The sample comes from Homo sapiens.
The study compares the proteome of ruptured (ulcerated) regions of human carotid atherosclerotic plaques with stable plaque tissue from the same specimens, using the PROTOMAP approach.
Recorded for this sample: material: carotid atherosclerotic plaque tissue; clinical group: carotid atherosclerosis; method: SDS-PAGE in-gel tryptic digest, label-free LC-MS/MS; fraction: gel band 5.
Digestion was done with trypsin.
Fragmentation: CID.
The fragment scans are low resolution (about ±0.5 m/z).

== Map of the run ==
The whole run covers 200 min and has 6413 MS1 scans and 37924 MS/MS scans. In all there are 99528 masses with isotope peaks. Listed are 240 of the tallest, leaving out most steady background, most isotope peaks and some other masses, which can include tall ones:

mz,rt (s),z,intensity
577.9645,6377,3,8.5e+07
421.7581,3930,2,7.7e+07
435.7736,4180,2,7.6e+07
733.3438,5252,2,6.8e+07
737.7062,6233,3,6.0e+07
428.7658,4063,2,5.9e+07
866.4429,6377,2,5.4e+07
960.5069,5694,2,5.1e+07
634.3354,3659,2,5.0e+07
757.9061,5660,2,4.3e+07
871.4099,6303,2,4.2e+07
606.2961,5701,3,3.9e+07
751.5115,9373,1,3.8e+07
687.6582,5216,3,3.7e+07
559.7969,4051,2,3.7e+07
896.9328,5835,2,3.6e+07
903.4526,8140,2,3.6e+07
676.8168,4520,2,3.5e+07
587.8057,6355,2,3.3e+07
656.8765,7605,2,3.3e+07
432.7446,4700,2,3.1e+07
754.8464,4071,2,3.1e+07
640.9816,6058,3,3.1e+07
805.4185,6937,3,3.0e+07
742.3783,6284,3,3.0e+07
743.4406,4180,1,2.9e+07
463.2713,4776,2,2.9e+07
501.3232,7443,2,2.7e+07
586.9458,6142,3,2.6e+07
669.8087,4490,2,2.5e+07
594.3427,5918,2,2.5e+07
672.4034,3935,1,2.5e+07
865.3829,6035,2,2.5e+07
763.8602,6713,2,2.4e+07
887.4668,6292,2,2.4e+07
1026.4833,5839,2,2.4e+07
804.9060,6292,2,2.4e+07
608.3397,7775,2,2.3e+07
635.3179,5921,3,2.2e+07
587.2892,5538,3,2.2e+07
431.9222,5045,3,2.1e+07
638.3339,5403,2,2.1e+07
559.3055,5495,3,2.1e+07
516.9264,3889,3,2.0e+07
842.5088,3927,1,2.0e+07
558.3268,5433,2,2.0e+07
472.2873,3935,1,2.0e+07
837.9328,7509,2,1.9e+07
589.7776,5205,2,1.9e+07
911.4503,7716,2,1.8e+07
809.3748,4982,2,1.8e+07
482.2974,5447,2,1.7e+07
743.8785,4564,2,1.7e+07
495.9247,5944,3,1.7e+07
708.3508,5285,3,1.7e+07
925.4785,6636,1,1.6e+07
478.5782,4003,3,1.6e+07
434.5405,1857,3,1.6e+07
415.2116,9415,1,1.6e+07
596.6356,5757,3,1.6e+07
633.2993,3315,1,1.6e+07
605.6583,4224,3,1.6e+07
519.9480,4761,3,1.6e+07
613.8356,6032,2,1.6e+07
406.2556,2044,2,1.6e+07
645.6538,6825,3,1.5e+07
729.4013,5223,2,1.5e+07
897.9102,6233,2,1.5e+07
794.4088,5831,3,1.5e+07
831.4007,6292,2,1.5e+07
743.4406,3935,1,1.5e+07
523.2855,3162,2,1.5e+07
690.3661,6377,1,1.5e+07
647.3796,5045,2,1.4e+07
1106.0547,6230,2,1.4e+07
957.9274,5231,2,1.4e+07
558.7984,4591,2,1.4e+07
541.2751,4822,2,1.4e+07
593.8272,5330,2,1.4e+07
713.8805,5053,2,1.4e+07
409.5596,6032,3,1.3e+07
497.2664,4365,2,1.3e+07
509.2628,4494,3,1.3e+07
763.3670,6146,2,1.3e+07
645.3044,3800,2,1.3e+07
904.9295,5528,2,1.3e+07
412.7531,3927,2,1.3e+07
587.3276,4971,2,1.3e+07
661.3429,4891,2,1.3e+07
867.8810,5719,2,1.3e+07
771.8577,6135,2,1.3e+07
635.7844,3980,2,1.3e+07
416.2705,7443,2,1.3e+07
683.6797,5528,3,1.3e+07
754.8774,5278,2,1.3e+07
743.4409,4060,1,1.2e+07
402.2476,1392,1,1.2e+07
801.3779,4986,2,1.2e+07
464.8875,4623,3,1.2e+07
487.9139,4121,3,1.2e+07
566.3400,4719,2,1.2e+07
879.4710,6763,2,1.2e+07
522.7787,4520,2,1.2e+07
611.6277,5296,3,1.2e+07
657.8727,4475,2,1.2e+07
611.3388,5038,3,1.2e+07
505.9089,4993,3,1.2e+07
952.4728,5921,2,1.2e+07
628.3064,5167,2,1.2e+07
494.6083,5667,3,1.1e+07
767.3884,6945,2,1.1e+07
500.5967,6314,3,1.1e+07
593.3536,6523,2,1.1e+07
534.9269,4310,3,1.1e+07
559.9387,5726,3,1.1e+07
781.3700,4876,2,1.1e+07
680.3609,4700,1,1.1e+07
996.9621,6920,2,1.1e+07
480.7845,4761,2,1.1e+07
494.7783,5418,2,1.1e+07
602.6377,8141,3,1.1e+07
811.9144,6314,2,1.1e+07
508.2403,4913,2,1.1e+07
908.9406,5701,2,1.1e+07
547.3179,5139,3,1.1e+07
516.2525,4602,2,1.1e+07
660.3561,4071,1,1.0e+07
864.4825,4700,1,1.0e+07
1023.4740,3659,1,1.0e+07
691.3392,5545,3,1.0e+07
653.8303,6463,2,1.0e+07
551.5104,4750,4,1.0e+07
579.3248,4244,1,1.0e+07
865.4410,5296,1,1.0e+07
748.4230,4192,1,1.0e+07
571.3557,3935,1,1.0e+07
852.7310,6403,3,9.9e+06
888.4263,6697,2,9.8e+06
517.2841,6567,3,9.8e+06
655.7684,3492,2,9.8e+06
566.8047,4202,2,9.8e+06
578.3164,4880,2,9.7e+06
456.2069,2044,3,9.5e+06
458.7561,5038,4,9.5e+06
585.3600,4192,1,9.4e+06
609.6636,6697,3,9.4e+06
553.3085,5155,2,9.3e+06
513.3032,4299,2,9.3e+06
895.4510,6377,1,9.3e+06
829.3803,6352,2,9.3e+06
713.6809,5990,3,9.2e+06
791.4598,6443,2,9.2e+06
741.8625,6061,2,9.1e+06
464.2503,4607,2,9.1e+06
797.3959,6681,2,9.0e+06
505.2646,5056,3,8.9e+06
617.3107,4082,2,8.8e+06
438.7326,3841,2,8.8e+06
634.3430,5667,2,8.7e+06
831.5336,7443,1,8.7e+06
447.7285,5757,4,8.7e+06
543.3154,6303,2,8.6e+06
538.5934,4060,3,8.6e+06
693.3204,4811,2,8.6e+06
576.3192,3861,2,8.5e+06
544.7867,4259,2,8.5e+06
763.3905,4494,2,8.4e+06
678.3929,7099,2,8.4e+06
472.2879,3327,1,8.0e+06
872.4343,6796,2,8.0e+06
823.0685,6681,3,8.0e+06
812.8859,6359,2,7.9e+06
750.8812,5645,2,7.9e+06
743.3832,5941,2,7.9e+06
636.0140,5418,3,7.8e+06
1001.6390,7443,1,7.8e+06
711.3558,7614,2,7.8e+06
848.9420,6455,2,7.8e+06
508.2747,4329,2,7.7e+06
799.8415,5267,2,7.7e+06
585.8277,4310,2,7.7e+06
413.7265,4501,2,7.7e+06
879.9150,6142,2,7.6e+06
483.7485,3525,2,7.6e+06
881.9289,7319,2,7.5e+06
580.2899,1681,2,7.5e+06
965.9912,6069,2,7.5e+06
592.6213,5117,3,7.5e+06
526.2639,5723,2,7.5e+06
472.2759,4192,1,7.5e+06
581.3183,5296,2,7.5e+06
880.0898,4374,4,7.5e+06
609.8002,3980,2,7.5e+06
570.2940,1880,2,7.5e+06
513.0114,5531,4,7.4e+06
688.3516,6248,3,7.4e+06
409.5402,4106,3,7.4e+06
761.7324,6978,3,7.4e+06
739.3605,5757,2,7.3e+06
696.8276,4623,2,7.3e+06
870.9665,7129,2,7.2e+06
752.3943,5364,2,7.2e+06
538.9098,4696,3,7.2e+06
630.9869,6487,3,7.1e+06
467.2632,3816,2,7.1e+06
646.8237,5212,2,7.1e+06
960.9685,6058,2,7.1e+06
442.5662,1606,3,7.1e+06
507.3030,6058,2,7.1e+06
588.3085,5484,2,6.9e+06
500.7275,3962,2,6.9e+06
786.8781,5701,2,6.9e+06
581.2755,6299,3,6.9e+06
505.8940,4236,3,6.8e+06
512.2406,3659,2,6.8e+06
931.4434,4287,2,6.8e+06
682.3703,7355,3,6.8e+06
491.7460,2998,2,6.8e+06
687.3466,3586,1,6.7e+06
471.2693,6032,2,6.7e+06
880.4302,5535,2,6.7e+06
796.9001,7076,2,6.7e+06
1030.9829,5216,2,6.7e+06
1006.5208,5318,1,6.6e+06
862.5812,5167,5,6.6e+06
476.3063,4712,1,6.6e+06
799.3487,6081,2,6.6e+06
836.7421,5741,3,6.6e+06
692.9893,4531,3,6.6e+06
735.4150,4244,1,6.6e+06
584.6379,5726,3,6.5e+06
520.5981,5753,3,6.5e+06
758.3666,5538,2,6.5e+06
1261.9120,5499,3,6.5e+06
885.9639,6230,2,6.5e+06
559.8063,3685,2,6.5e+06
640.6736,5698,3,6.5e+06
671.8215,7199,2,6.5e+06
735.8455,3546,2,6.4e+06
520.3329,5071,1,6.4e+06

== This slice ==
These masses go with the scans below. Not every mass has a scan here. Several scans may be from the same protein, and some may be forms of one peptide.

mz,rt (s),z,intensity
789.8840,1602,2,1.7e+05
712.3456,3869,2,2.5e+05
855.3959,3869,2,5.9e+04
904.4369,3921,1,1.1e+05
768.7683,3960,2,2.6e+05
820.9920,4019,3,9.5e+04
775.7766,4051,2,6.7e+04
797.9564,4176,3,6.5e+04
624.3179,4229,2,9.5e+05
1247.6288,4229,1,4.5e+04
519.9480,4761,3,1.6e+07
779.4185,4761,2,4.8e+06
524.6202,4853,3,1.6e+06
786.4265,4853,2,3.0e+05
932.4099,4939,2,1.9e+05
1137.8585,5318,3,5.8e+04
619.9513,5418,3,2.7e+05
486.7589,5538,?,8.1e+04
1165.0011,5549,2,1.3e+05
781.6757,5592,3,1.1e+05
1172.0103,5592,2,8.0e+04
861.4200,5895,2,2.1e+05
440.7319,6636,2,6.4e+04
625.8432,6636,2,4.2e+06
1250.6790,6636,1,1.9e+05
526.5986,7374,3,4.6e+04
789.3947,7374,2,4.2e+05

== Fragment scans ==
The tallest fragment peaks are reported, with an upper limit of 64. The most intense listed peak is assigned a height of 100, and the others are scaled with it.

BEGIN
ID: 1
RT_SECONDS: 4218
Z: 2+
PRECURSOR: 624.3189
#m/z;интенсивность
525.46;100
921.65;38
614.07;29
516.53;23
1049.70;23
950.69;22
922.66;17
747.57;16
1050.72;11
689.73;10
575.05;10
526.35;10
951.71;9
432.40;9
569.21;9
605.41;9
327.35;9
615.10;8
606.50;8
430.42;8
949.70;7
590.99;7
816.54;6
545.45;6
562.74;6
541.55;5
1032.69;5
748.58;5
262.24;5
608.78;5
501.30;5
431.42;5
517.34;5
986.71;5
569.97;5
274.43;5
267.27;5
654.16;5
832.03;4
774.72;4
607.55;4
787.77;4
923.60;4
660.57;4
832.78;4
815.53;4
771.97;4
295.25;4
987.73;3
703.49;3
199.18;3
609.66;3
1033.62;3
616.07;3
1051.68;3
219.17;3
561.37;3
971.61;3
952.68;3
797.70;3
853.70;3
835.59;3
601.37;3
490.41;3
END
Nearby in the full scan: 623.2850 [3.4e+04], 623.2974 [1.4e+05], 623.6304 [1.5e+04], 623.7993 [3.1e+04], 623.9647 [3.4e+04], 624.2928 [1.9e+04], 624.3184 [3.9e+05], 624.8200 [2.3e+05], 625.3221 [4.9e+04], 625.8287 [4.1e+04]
Identified fragments:
b2 199.18
y2 262.24
b3 327.35
y4 432.40
b4 501.30
y9-H2O^2 516.53
y9^2 525.46
y5 545.45
y10^2 575.05
y6 660.57
b6 703.49
y7 747.57
y7 iso1 748.58
b7 816.54
y8 921.65
y8 iso1 922.66
b9 986.71
b9 iso1 987.73
y9-NH3 1032.69
y9-NH3 iso1 1033.62
y9 1049.70
y9 iso1 1050.72
Top hit: VVQC[+71.0371]SDLGLDK
Probability correct: 0.90
Protein: Decorin (DCN, P07585)

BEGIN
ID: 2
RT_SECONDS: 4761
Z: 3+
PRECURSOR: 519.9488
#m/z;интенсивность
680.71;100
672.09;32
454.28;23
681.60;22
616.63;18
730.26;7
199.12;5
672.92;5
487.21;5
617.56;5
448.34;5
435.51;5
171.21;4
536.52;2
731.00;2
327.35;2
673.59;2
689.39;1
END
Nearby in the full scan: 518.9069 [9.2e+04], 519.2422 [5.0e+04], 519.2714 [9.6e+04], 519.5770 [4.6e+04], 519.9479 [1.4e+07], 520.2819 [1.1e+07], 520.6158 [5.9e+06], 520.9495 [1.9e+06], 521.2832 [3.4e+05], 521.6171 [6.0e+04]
Against scan 1, the neutral mass is about 310.20 Da heavier. The peaks in common include that scan's b2 and b3. Moved by the same mass, divided by the ion's charge: scan 1's y9^2 to 680.71 (y12^2 here), y10^2 to 730.26 (y13^2 here).
Identified fragments:
a2 171.21
b2 199.12
b3 327.35
y8^2 435.51
y12^3 or y4-NH3 454.28
y10^2 536.52
y11^2 616.63
y12^2 680.71
b6 689.39
y13^2 730.26
Top hit: VVQC[+57.0215]SDLGLDKVPK
Probability correct: 0.90
Protein: Decorin (DCN, P07585)

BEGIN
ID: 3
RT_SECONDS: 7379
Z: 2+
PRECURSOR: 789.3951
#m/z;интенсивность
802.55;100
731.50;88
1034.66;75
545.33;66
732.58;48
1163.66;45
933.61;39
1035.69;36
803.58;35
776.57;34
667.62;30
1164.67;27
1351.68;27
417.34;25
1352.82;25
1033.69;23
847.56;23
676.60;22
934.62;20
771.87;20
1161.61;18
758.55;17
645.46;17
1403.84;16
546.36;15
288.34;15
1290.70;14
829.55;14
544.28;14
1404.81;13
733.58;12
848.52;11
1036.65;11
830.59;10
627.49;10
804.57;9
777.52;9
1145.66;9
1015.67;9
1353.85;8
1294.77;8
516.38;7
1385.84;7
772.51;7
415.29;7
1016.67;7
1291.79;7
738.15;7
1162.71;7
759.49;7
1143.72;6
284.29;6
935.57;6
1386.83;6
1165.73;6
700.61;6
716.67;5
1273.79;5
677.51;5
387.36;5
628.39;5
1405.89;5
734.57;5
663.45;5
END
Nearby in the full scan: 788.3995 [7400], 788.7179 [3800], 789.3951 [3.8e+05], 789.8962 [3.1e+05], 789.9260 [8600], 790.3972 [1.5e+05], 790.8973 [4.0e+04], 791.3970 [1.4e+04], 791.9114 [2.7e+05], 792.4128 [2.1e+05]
Identified fragments:
b3 284.29
y2 288.34
a4 387.36
b4 415.29
y3 417.34
a5 516.38
b5 544.28
y4 545.33
y4 iso1 546.36
b6-H2O 627.49
b6-H2O iso1 628.39
b6 645.46
y11-H2O^2 667.62
y11^2 676.60
y5 731.50
y5 iso1 732.58
b7-H2O 758.55
b7 776.57
b7 iso1 777.52
y6 802.55
y6 iso1 803.58
b8-H2O 829.55
b8 847.56
b8 iso1 848.52
y7 933.61
y7 iso1 934.62
b9-H2O 1015.67
b9 1033.69
y8 1034.66
y8 iso1 1035.69
b10-H2O 1143.72
y9-H2O 1145.66
b10 1161.61
b10 iso1 1162.71
y9 1163.66
y9 iso1 1164.67
b11-NH3 1273.79
b11 1290.70
b11 iso1 1291.79
y10 1294.77
y11 1351.68
y11 iso1 1352.82
b12-H2O 1385.84
b12 1403.84
b12 iso1 1404.81
Top hit: LLGMETMAWQEIR
Probability correct: 0.99
Protein: Complement C2 (C2, P06681)

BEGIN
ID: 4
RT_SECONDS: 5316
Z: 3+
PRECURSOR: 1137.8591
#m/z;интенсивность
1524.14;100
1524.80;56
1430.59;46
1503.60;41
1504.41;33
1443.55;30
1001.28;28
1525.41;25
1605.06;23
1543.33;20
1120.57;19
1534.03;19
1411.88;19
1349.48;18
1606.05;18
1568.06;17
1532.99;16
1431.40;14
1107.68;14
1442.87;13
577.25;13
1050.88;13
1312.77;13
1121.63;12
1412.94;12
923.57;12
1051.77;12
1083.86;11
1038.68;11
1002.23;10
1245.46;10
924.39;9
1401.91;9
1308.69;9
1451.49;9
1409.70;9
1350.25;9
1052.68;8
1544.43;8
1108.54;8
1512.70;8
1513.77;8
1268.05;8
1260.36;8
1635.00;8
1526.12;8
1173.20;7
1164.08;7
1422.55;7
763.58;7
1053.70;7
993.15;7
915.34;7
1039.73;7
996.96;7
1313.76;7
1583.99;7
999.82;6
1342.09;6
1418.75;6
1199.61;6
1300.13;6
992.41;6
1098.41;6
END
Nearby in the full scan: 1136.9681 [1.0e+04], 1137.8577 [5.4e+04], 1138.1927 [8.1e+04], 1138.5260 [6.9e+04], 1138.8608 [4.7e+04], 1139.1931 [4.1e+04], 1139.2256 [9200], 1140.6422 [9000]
Identified fragments:
y5 577.25
y7 763.58
y8 923.57
y18^2 1001.28
y9 1038.68
y9 iso1 1039.73
y19^2 or b20^2 1050.88
y20^2 1107.68
y10-NH3 1120.57
y10-NH3 iso1 1121.63
y21^2 1164.08
b23^2 1245.46
y24^2 1308.69
b12 1312.77
b12 iso1 1313.76
b13 1411.88
b13 iso1 1412.94
y13 1512.70
y13 iso1 1513.77
b28-H2O^2 or b28-NH3^2 1524.14
b28^2 1532.99
b15 1583.99
Top hit: ISKPQELSSDLNVGDTSQNSC[+71.0371]VDC[+57.0215]SVTQSNK
Probability correct: 0.35
Could also be: other (prob. 0.65)
Protein: Tyrosine-protein phosphatase non-receptor type 12 (PTPN12, Q05209), if the peptide is right

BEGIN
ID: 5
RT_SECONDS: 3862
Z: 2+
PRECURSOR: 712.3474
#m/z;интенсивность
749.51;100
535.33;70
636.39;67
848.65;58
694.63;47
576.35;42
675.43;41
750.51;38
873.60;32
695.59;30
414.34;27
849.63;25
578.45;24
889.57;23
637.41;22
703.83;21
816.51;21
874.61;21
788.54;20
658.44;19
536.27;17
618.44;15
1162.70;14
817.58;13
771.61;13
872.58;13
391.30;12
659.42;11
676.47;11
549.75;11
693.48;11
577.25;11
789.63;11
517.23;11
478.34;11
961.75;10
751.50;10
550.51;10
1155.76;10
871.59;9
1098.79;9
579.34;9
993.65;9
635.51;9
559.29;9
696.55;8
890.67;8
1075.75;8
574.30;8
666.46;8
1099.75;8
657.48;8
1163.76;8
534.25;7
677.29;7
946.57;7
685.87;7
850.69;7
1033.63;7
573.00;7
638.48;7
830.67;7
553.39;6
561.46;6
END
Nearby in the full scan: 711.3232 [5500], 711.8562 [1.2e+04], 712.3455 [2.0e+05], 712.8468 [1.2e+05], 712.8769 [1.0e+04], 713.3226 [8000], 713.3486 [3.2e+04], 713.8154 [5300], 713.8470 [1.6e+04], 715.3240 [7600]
Identified fragments:
y3 391.30
y4 478.34
y5 535.33
y5 iso1 536.27
b5-NH3 559.29
y11-H2O^2 573.00
b5 576.35
b5 iso1 577.25
y6 636.39
y6 iso1 637.41
b6-H2O 657.48
b6-NH3 658.44
b6 675.43
b6 iso1 676.47
y7 749.51
y7 iso1 750.51
b7 788.54
b7 iso1 789.63
y8-H2O 830.67
y8 848.65
y8 iso1 849.63
b8-H2O 871.59
b8-NH3 872.58
b8 889.57
b8 iso1 890.67
b9 946.57
y9 961.75
b10 1033.63
y10 1075.75
y11 1162.70
y11 iso1 1163.76
Top hit: C[+71.0371]SSNLVLTGSSER
Probability correct: 0.75
Could also be: other (prob. 0.25)
Protein: Complement C2 (C2, P06681), if the peptide is right

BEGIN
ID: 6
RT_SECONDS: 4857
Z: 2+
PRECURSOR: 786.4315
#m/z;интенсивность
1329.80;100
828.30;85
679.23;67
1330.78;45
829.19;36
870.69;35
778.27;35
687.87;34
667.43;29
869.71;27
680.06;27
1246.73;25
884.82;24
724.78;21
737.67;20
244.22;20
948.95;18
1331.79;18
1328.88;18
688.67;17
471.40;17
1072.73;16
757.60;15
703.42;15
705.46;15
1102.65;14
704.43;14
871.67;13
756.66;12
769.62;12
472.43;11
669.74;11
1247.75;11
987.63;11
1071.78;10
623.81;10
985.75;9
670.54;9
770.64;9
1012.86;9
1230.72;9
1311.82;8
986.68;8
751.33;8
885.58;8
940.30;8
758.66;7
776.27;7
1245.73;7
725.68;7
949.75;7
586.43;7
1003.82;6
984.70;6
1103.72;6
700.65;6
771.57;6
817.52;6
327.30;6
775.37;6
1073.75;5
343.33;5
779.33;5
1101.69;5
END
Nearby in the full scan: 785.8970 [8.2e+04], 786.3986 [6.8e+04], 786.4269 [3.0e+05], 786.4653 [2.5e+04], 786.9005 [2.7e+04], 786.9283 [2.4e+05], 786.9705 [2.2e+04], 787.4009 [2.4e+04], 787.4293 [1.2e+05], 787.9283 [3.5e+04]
Relative to scan 1, this peptide measures about 324.23 Da heavier. Recurring here: that scan's b3 and b6. Shifted by that mass: that scan's y2 to 586.43 (y5 here), y4 to 756.66 (y7 here), y5 to 869.71 (y8 here), y6 to 984.70 (y9 here), y7 to 1071.78 (y10 here).
Identified fragments:
y2 244.22
b3 327.30
y3 343.33
y4 471.40
y5 586.43
b6 703.42
y7 756.66
y8 869.71
y9 984.70
y10 1071.78
b10 1101.69
y11 1245.73
b12-NH3 1311.82
b12 1328.88
Top hit: VVQC[+71.0371]SDLGLDKVPK
Probability correct: 0.90
Protein: Decorin (DCN, P07585)

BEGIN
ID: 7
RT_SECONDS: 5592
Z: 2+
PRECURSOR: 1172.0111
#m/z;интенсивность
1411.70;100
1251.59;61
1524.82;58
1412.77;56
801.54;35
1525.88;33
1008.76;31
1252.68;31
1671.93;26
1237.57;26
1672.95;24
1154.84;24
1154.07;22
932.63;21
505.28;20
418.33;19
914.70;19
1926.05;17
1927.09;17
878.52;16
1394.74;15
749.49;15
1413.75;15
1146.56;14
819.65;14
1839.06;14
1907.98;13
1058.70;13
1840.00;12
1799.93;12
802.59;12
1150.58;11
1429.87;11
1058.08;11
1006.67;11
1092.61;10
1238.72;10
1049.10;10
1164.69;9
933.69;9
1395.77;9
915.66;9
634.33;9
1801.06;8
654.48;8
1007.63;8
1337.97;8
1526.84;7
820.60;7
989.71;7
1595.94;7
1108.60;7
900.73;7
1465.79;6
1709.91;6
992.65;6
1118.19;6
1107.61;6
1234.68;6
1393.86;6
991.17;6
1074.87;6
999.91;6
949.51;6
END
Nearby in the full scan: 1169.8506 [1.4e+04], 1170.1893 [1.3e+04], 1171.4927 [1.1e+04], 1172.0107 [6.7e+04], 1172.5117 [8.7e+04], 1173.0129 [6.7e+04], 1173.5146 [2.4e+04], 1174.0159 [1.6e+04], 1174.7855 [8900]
Identified fragments:
y3 418.33
y4 505.28
y5 634.33
b6-H2O 654.48
y6 749.49
b7-H2O 801.54
b7 819.65
b7 iso1 820.60
y7 878.52
y15^2 900.73
b8-H2O 914.70
b8 932.63
b8 iso1 933.69
y8 1006.67
y8 iso1 1007.63
y17^2 1008.76
y18-H2O^2 1049.10
y18^2 1058.08
b9 1092.61
y9 1107.61
y10-H2O 1146.56
y10 1164.69
y11-NH3 1234.68
y11 1251.59
y11 iso1 1252.68
y12-NH3 1394.74
y12-NH3 iso1 1395.77
y12 1411.70
y12 iso1 1412.77
b13 1465.79
y13 1524.82
y13 iso1 1525.88
y14 1671.93
y14 iso1 1672.95
b15 1709.91
y15 1799.93
y15 iso1 1801.06
b16 1839.06
b16 iso1 1840.00
b17-H2O 1907.98
b17 1926.05
b17 iso1 1927.09
Top hit: EVVTDQFLC[+57.0215]SGTQEDESPC[+71.0371]K
Probability correct: 0.75
Could also be: other (prob. 0.25)
Protein: Complement C2 (C2, P06681), if the peptide is right

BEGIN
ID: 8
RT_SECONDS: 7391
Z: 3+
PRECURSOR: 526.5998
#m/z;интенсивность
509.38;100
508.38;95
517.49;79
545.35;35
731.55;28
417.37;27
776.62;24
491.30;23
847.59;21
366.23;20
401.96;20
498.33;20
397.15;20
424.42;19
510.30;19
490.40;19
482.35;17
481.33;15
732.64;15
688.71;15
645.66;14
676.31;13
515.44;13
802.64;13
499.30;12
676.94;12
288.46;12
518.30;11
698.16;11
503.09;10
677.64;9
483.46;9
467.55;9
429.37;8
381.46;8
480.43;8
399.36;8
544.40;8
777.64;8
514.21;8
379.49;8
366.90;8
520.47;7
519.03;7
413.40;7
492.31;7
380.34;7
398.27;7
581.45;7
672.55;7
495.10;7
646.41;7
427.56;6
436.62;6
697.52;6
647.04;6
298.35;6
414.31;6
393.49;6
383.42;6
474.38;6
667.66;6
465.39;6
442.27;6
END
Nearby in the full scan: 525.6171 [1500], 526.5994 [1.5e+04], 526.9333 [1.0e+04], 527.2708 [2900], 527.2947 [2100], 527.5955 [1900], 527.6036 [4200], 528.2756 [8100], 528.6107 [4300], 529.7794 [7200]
The same neutral mass as scan 3, in a different charge state and at about the same time. Recurring here: scan 3's b5, b7, b8, y2, y3, y4, y5 and y6.
Identified fragments:
y2 288.46
y3-H2O 399.36
y6^2 401.96
y3 417.37
b8^2 424.42
y7^2 467.55
b9-H2O^2 508.38
b9^2 517.49
b5 544.40
y4 545.35
b10^2 581.45
y5 731.55
y5 iso1 732.64
b7 776.62
b7 iso1 777.64
y6 802.64
b8 847.59
Top hit: LLGMETMAWQEIR
Probability correct: 0.99
Protein: Complement C2 (C2, P06681)

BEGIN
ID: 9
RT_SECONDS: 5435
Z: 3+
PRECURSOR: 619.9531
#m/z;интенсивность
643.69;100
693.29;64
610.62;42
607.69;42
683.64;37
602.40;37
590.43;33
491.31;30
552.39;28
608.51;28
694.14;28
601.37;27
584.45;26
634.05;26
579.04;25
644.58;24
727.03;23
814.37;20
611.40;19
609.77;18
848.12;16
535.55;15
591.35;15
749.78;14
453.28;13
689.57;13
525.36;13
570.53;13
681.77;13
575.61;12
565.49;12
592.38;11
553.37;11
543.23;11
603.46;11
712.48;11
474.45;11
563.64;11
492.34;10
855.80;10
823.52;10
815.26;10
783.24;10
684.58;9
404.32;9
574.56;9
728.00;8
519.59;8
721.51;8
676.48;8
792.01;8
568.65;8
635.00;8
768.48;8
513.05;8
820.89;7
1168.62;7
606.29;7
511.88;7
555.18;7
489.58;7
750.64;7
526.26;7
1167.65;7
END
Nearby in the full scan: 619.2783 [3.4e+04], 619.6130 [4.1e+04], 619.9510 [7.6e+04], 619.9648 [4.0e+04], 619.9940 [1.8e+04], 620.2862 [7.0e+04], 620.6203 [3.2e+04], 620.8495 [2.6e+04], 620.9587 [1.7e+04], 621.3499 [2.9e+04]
Identified fragments:
y3 404.32
y4 491.31
y4 iso1 492.34
b9^2 519.59
y9^2 525.36
y10^2 568.65
b10^2 584.45
y5 590.43
y5 iso1 591.35
b11^2 634.05
b12^2 683.64
y6 689.57
y12^2 712.48
b13^2 727.03
b10 1167.65
Top hit: M[+15.9949]GVEWTSC[+57.0215]AEVVSQEK as its M+2 isotope
Probability correct: 0.75
Could also be: other (prob. 0.25)
Protein: Complement C2 (C2, P06681), if the peptide is right

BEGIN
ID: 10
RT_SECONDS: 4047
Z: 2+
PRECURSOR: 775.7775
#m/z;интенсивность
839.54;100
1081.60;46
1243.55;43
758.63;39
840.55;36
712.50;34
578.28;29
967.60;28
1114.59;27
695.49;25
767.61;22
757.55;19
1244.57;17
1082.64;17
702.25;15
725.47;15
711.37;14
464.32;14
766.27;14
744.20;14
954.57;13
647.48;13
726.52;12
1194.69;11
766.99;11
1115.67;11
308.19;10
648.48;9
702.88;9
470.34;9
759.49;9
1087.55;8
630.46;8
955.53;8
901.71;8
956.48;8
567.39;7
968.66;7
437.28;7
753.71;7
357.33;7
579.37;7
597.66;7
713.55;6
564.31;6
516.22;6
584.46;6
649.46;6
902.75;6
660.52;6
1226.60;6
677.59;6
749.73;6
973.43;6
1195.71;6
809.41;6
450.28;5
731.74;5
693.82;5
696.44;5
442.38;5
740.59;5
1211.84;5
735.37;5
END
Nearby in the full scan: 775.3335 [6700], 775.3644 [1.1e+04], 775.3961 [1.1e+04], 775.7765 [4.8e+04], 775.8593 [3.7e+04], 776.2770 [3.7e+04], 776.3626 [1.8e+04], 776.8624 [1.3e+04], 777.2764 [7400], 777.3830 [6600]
Identified fragments:
b2 308.19
b3 437.28
y3 464.32
y4 578.28
b5 712.50
b5 iso1 713.55
y5 725.47
precursor-H2O^2 766.99
b6-NH3 809.41
y6 839.54
y6 iso1 840.55
y7 954.57
b7 973.43
b8 1087.55
y8 1114.59
y8 iso1 1115.67
y9-NH3 1226.60
y9 1243.55
Top hit: FC[+57.0215]EC[+57.0215]DNFNC[+71.0371]DR
Probability correct: 0.70
Could also be: other (prob. 0.30)
Protein: Integrin beta-1 (ITGB1, P05556), if the peptide is right

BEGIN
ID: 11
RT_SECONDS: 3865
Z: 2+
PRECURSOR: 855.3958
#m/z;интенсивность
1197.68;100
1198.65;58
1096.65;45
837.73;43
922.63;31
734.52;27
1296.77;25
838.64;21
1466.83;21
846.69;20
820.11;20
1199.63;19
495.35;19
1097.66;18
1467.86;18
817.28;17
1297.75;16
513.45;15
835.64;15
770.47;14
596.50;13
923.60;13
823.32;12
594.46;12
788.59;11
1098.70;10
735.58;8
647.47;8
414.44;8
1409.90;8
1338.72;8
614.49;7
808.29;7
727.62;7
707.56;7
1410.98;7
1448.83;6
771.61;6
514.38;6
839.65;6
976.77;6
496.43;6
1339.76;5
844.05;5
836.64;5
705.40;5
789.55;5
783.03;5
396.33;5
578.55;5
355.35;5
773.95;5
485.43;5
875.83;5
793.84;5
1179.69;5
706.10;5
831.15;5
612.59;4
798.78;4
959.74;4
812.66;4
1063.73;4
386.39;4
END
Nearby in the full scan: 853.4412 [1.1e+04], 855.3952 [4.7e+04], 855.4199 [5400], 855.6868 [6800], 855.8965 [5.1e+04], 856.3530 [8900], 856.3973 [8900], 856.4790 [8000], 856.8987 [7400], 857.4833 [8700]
Identified fragments:
y3-NH3 355.35
a5 386.39
b5-H2O 396.33
b5 414.44
a6 485.43
b6-H2O 495.35
b6 513.45
b6 iso1 514.38
b7-H2O 596.50
b7 614.49
y5 647.47
y6 734.52
y6 iso1 735.58
b8 788.59
b8 iso1 789.55
y14^2 798.78
y7 835.64
y7 iso1 836.64
precursor-H2O^2 846.69
y8 922.63
y8 iso1 923.60
b10 976.77
b11 1063.73
y9 1096.65
y9 iso1 1097.66
y10-H2O 1179.69
y10 1197.68
y10 iso1 1198.65
y11 1296.77
y11 iso1 1297.75
b13 1338.72
b13 iso1 1339.76
y12 1409.90
y12 iso1 1410.98
b14-H2O 1448.83
b14 1466.83
b14 iso1 1467.86
Top hit: GGSVLVTC[+71.0371]STSC[+57.0215]DQPK
Probability correct: 0.90
Protein: Intercellular adhesion molecule 1 (ICAM1, P05362)

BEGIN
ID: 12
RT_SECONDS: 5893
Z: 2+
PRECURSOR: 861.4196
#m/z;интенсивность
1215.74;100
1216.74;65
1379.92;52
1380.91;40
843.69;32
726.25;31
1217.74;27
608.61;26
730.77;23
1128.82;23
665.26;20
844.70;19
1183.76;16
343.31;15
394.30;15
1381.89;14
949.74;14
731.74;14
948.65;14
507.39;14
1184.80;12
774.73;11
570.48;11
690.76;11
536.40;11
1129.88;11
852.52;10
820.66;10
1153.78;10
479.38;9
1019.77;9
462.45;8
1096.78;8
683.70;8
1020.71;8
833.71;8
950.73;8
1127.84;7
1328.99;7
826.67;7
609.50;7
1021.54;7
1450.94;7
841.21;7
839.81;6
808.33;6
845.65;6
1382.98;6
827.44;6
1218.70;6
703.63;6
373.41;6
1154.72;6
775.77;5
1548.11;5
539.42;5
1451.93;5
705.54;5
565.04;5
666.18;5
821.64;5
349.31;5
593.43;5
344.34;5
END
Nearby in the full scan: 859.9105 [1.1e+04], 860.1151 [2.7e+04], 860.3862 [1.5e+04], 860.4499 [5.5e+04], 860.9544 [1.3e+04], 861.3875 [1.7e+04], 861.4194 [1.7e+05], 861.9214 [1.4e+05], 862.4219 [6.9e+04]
Identified fragments:
b3 343.31
y3 373.41
y4 536.40
b5 539.42
y12^2 690.76
y13^2 726.25
y14^2 774.73
y7 820.66
y7 iso1 821.64
precursor-H2O^2 852.52
y8 949.74
y8 iso1 950.73
y9 1096.78
y10 1183.76
y10 iso1 1184.80
y12 1379.92
y12 iso1 1380.91
Top hit: C[+71.0371]PAPVSFENGIYTPR
Probability correct: 0.90
Protein: Complement C2 (C2, P06681)

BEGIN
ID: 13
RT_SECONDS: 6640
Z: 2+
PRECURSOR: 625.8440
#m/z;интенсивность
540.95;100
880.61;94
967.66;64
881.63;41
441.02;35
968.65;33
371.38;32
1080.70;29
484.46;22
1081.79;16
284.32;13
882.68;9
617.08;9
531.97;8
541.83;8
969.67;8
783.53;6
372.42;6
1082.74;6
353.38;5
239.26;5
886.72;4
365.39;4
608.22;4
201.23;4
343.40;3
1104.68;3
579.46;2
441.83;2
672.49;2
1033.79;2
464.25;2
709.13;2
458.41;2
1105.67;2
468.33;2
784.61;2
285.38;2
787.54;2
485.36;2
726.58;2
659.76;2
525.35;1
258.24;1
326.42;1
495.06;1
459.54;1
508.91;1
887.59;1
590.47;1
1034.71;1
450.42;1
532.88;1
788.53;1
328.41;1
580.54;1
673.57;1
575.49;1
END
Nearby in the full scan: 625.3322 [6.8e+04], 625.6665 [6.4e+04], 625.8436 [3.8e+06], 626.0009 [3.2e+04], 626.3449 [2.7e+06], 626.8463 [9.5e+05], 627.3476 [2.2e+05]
Identified fragments:
y2-NH3 201.23
b3 284.32
a4 343.40
b4-H2O 353.38
y3 365.39
b4 371.38
b4 iso1 372.42
y8^2 441.02
y9^2 484.46
y10-H2O^2 531.97
y10^2 540.95
y5 579.46
y5 iso1 580.54
precursor-H2O^2 617.08
b7 672.49
b7 iso1 673.57
y7 783.53
y7 iso1 784.61
b8 787.54
b8 iso1 788.53
y8 880.61
y8 iso1 881.63
b9 886.72
b9 iso1 887.59
y9 967.66
y9 iso1 968.65
b10 1033.79
b10 iso1 1034.71
y10 1080.70
y10 iso1 1081.79
b11 1104.68
b11 iso1 1105.67
Top hit: AVISPGFDVFAK
Probability correct: 0.99
Protein: Complement C2 (C2, P06681)

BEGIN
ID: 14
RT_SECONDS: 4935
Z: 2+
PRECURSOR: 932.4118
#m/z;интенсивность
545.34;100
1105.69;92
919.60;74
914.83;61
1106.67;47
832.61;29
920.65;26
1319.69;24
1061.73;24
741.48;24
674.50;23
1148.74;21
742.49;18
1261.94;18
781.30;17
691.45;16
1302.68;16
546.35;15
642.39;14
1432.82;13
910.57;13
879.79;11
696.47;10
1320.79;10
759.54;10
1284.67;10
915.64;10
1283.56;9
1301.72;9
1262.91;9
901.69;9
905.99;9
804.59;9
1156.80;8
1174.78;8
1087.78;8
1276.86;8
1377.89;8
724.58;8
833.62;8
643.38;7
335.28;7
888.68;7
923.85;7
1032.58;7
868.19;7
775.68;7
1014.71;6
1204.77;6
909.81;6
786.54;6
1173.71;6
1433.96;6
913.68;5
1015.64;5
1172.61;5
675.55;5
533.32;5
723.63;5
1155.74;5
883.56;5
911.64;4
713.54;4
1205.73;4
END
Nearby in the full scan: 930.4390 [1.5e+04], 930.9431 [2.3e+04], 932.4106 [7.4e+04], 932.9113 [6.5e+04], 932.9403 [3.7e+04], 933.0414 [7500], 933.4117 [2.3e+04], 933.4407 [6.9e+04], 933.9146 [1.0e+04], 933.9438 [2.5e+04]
Identified fragments:
y2 335.28
y4 545.34
y4 iso1 546.35
b6-H2O 642.39
y5 674.50
y5 iso1 675.55
b7-H2O 741.48
b7 759.54
y6 775.68
y14^2 781.30
y7 832.61
y7 iso1 833.62
y8 919.60
y8 iso1 920.65
b9-H2O 1014.71
b9 1032.58
y9-H2O 1087.78
y9 1105.69
y9 iso1 1106.67
b11-H2O 1172.61
b11-NH3 1173.71
y10 1204.77
y10 iso1 1205.73
y11 1261.94
y11 iso1 1262.91
b12-H2O 1301.72
b12-NH3 1302.68
b12 1319.69
b12 iso1 1320.79
y13 1432.82
y13 iso1 1433.96
Top hit: E[+14.0157]C[+57.0215]QGNGVWSGTEPIC[+57.0215]R
Probability correct: 0.90
Protein: Complement C2 (C2, P06681)

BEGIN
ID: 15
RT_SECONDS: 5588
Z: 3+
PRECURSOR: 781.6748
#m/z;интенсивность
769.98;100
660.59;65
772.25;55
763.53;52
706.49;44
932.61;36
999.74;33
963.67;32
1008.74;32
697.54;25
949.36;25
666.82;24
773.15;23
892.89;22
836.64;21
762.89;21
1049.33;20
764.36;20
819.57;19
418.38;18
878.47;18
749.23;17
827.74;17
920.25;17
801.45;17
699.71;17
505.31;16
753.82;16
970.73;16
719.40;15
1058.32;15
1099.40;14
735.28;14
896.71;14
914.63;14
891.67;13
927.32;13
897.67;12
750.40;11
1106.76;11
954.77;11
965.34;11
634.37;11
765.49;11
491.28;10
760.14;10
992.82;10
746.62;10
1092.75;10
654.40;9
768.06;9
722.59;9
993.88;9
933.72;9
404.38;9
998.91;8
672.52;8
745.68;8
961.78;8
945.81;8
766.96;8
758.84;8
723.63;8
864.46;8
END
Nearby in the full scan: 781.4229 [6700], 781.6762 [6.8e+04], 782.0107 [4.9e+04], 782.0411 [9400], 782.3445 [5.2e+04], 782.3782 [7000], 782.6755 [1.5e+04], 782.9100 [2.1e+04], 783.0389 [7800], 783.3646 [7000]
Identified fragments:
y3 418.38
y4 505.31
y5 634.37
b6-H2O 654.40
b12-H2O^2 660.59
b6 672.52
y12^2 706.49
y6 749.23
y13^2 762.89
b7-H2O 801.45
b7 819.57
y14^2 836.64
y7 878.47
b8-H2O 914.63
b16^2 920.25
b8 932.61
b8 iso1 933.72
b17^2 963.67
y17^2 1008.74
y18^2 1058.32
b9 1092.75
Top hit: EVVTDQFLC[+57.0215]SGTQEDESPC[+71.0371]K
Probability correct: 0.70
Could also be: other (prob. 0.30)
Protein: Complement C2 (C2, P06681), if the peptide is right

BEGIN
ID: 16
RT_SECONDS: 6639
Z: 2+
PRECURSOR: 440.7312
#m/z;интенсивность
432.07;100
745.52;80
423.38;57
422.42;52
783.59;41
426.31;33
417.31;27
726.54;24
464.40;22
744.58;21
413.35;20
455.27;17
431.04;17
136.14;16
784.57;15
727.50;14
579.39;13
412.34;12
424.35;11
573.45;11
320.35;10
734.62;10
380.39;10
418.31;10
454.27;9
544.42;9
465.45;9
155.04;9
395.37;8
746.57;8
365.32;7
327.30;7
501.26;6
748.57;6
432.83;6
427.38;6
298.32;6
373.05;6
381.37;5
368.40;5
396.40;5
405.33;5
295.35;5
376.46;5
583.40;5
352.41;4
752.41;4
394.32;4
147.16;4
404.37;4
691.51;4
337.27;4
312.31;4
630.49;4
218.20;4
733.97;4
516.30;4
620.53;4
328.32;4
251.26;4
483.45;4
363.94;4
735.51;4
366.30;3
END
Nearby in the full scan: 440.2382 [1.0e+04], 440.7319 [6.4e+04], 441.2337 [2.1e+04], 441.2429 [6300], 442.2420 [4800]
Compared with scan 13, the neutral mass is about 370.23 Da lighter. The two peak together, so the shorter may have broken off the longer in the ion source. Shared peaks include that scan's y3, y5 and y7. Moved by the same mass: scan 13's b8 to 417.31 (b4 here), b9 to 516.30 (b5 here), b11 to 734.62 (b7 here).
Identified fragments:
y1 147.16
y2 218.20
y3 365.32
b4 417.31
b4 iso1 418.31
precursor-H2O^2 432.07
y4 464.40
y4 iso1 465.45
b5 516.30
y5 579.39
y6 726.54
y6 iso1 727.50
b7 734.62
b7 iso1 735.51
y7 783.59
y7 iso1 784.57
Top hit: PGFDVFAK
Probability correct: 0.99
Protein: Complement C2 (C2, P06681)

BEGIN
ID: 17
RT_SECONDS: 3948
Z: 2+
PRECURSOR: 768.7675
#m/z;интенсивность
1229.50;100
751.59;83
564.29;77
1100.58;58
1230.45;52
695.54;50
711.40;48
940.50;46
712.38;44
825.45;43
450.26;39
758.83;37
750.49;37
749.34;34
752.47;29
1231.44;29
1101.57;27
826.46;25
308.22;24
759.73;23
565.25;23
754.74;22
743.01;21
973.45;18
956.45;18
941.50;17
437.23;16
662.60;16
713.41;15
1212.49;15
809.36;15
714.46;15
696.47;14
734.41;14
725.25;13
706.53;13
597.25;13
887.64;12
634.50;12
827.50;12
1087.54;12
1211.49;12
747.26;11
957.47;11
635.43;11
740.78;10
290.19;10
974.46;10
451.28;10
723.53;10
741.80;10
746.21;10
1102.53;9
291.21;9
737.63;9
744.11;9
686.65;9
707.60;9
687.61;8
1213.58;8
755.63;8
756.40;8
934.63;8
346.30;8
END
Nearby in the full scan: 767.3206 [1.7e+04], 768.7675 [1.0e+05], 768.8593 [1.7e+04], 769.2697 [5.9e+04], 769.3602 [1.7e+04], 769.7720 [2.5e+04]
Identified fragments:
b2-H2O or y2 290.19
b2 308.22
b3 437.23
y3 450.26
y3 iso1 451.28
y4 564.29
y4 iso1 565.25
b4 597.25
y10^2 695.54
y5 711.40
b6-NH3 809.36
y6 825.45
y6 iso1 826.46
y7 940.50
y7 iso1 941.50
b7-NH3 956.45
b7-NH3 iso1 957.47
b7 973.45
b7 iso1 974.46
b8 1087.54
y8 1100.58
y8 iso1 1101.57
y9-H2O 1211.49
y9-NH3 1212.49
y9-NH3 iso1 1213.58
y9 1229.50
y9 iso1 1230.45
Top hit: FC[+57.0215]EC[+57.0215]DNFNC[+57.0215]DR
Probability correct: 0.99
Protein: Integrin beta-1 (ITGB1, P05556)

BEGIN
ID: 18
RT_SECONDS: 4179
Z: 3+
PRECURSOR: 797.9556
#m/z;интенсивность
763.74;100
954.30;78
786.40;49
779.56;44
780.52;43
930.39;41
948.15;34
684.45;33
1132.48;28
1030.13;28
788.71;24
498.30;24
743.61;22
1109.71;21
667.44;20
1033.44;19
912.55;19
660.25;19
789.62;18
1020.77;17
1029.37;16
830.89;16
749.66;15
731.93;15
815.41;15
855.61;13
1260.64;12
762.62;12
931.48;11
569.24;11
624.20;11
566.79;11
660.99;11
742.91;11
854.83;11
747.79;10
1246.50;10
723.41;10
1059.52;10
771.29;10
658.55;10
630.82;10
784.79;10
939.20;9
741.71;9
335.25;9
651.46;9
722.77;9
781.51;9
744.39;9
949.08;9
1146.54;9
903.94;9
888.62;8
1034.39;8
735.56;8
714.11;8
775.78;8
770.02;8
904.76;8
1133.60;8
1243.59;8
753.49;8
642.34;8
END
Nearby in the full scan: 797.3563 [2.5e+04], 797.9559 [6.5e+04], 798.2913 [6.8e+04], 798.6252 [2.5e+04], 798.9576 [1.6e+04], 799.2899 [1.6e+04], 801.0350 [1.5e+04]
Identified fragments: none made
Top hit: none found

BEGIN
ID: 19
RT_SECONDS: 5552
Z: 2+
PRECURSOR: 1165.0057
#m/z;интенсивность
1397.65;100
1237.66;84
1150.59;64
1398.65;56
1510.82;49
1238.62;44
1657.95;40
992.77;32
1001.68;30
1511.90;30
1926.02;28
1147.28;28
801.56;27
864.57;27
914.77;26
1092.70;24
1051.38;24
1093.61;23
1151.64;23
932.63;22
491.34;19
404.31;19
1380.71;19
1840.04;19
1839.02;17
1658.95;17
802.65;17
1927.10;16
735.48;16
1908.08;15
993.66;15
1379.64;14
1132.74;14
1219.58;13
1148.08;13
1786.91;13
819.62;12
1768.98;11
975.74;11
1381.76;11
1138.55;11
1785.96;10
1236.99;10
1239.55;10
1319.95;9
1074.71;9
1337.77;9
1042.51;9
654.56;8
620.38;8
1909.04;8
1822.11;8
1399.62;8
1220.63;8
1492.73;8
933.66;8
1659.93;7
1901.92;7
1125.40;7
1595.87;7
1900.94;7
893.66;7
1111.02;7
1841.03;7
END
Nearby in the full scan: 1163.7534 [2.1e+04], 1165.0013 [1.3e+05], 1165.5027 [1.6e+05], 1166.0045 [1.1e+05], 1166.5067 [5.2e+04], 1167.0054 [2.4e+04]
Identified fragments:
y3 404.31
y4 491.34
y5 620.38
b6-H2O 654.56
y6 735.48
b7-H2O 801.56
b7-H2O iso1 802.65
b7 819.62
y7 864.57
y15^2 893.66
b8-H2O 914.77
b8 932.63
b8 iso1 933.66
y17-H2O^2 or y8 992.77
y17^2 1001.68
y18^2 1051.38
b9-H2O 1074.71
b9 1092.70
y9 1093.61
y10 1150.59
y10 iso1 1151.64
y11-H2O or b11-NH3 1219.58
y11 1237.66
y11 iso1 1238.62
b12 1337.77
y12-H2O 1379.64
y12-NH3 1380.71
y12-NH3 iso1 1381.76
y12 1397.65
y12 iso1 1398.65
y13-H2O 1492.73
y13 1510.82
y13 iso1 1511.90
y14 1657.95
y14 iso1 1658.95
y15 1785.96
y15 iso1 1786.91
b16 1839.02
b16 iso1 1840.04
y16 1900.94
y16 iso1 1901.92
b17 1926.02
b17 iso1 1927.10
Top hit: EVVTDQFLC[+57.0215]SGTQEDESPC[+57.0215]K
Probability correct: 0.99
Protein: Complement C2 (C2, P06681)

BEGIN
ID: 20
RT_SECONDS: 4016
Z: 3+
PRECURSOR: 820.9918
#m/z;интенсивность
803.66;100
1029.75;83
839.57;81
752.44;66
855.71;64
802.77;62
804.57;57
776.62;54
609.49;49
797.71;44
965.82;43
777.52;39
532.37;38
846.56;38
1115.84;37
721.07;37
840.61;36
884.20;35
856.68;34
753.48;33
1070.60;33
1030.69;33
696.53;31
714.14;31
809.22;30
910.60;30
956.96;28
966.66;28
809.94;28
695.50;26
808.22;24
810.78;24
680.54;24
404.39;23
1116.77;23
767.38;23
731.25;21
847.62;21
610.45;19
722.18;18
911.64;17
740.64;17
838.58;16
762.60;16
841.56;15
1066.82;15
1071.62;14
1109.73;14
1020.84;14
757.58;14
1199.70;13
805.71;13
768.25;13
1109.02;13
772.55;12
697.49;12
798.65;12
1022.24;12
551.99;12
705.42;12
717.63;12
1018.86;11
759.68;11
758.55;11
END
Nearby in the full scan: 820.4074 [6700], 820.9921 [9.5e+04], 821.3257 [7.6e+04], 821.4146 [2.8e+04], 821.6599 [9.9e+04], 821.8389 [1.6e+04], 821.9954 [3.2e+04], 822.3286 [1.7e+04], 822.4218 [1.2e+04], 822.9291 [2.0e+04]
Identified fragments:
y4 404.39
y5 532.37
b10^2 551.99
y12^2 680.54
y6 695.50
b12^2 696.53
b7-H2O 705.42
y13^2 731.25
y7 752.44
y7 iso1 753.48
b13-H2O^2 767.38
b13^2 776.62
b8 838.58
y8 839.57
y8 iso1 840.61
b15^2 855.71
b16^2 884.20
y9 910.60
y9 iso1 911.64
b17^2 965.82
b18^2 1029.75
y10 1070.60
y10 iso1 1071.62
b20^2 1115.84
y11 1199.70
Top hit: C[+71.0371]HPGTGVDYTC[+57.0215]EC[+57.0215]ASGYQGDGR
Probability correct: 0.60
Could also be: other (prob. 0.40)
Protein: Nidogen-2 (NID2, Q14112), if the peptide is right

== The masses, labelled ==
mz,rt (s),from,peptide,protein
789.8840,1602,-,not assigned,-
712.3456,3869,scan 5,C[+71.0371]SSNLVLTGSSER (uncertain),"C2, if the peptide is right"
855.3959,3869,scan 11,GGSVLVTC[+71.0371]STSC[+57.0215]DQPK,ICAM1
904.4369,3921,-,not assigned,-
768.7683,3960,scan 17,FC[+57.0215]EC[+57.0215]DNFNC[+57.0215]DR,ITGB1
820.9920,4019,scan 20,C[+71.0371]HPGTGVDYTC[+57.0215]EC[+57.0215]ASGYQGDGR (uncertain),"NID2, if the peptide is right"
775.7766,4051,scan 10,FC[+57.0215]EC[+57.0215]DNFNC[+71.0371]DR (uncertain),"ITGB1, if the peptide is right"
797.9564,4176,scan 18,not assigned,-
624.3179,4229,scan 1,VVQC[+71.0371]SDLGLDK,DCN
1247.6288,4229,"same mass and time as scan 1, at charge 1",VVQC[+71.0371]SDLGLDK,DCN
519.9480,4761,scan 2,VVQC[+57.0215]SDLGLDKVPK,DCN
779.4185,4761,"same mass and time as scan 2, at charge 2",VVQC[+57.0215]SDLGLDKVPK,DCN
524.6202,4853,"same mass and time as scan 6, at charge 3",VVQC[+71.0371]SDLGLDKVPK,DCN
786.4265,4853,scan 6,VVQC[+71.0371]SDLGLDKVPK,DCN
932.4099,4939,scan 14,E[+14.0157]C[+57.0215]QGNGVWSGTEPIC[+57.0215]R,C2
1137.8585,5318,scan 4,ISKPQELSSDLNVGDTSQNSC[+71.0371]VDC[+57.0215]SVTQSNK (only a guess),"PTPN12, if the peptide is right"
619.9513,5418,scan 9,M[+15.9949]GVEWTSC[+57.0215]AEVVSQEK as its M+2 isotope (uncertain),"C2, if the peptide is right"
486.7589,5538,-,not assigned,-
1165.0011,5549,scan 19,EVVTDQFLC[+57.0215]SGTQEDESPC[+57.0215]K,C2
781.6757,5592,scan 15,EVVTDQFLC[+57.0215]SGTQEDESPC[+71.0371]K (uncertain),"C2, if the peptide is right"
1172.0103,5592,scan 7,EVVTDQFLC[+57.0215]SGTQEDESPC[+71.0371]K (uncertain),"C2, if the peptide is right"
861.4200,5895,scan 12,C[+71.0371]PAPVSFENGIYTPR,C2
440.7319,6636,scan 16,PGFDVFAK,C2
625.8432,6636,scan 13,AVISPGFDVFAK,C2
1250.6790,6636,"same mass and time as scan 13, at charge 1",AVISPGFDVFAK,C2
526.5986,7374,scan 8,LLGMETMAWQEIR,C2
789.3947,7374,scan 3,LLGMETMAWQEIR,C2

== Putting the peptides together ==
- Scans 1, 2 and 6: 2 peptides of Decorin (DCN, P07585). These scans cover residues 64-77 of its 359 residues.
- Scans 3, 8, 12, 13, 14, 16 and 19: 6 peptides of Complement C2 (C2, P06681). These scans cover residues 89-103, 190-205, 356-368, 538-549 and 657-676 of its 752 residues. Scans 5, 7, 9 and 15 may belong here too.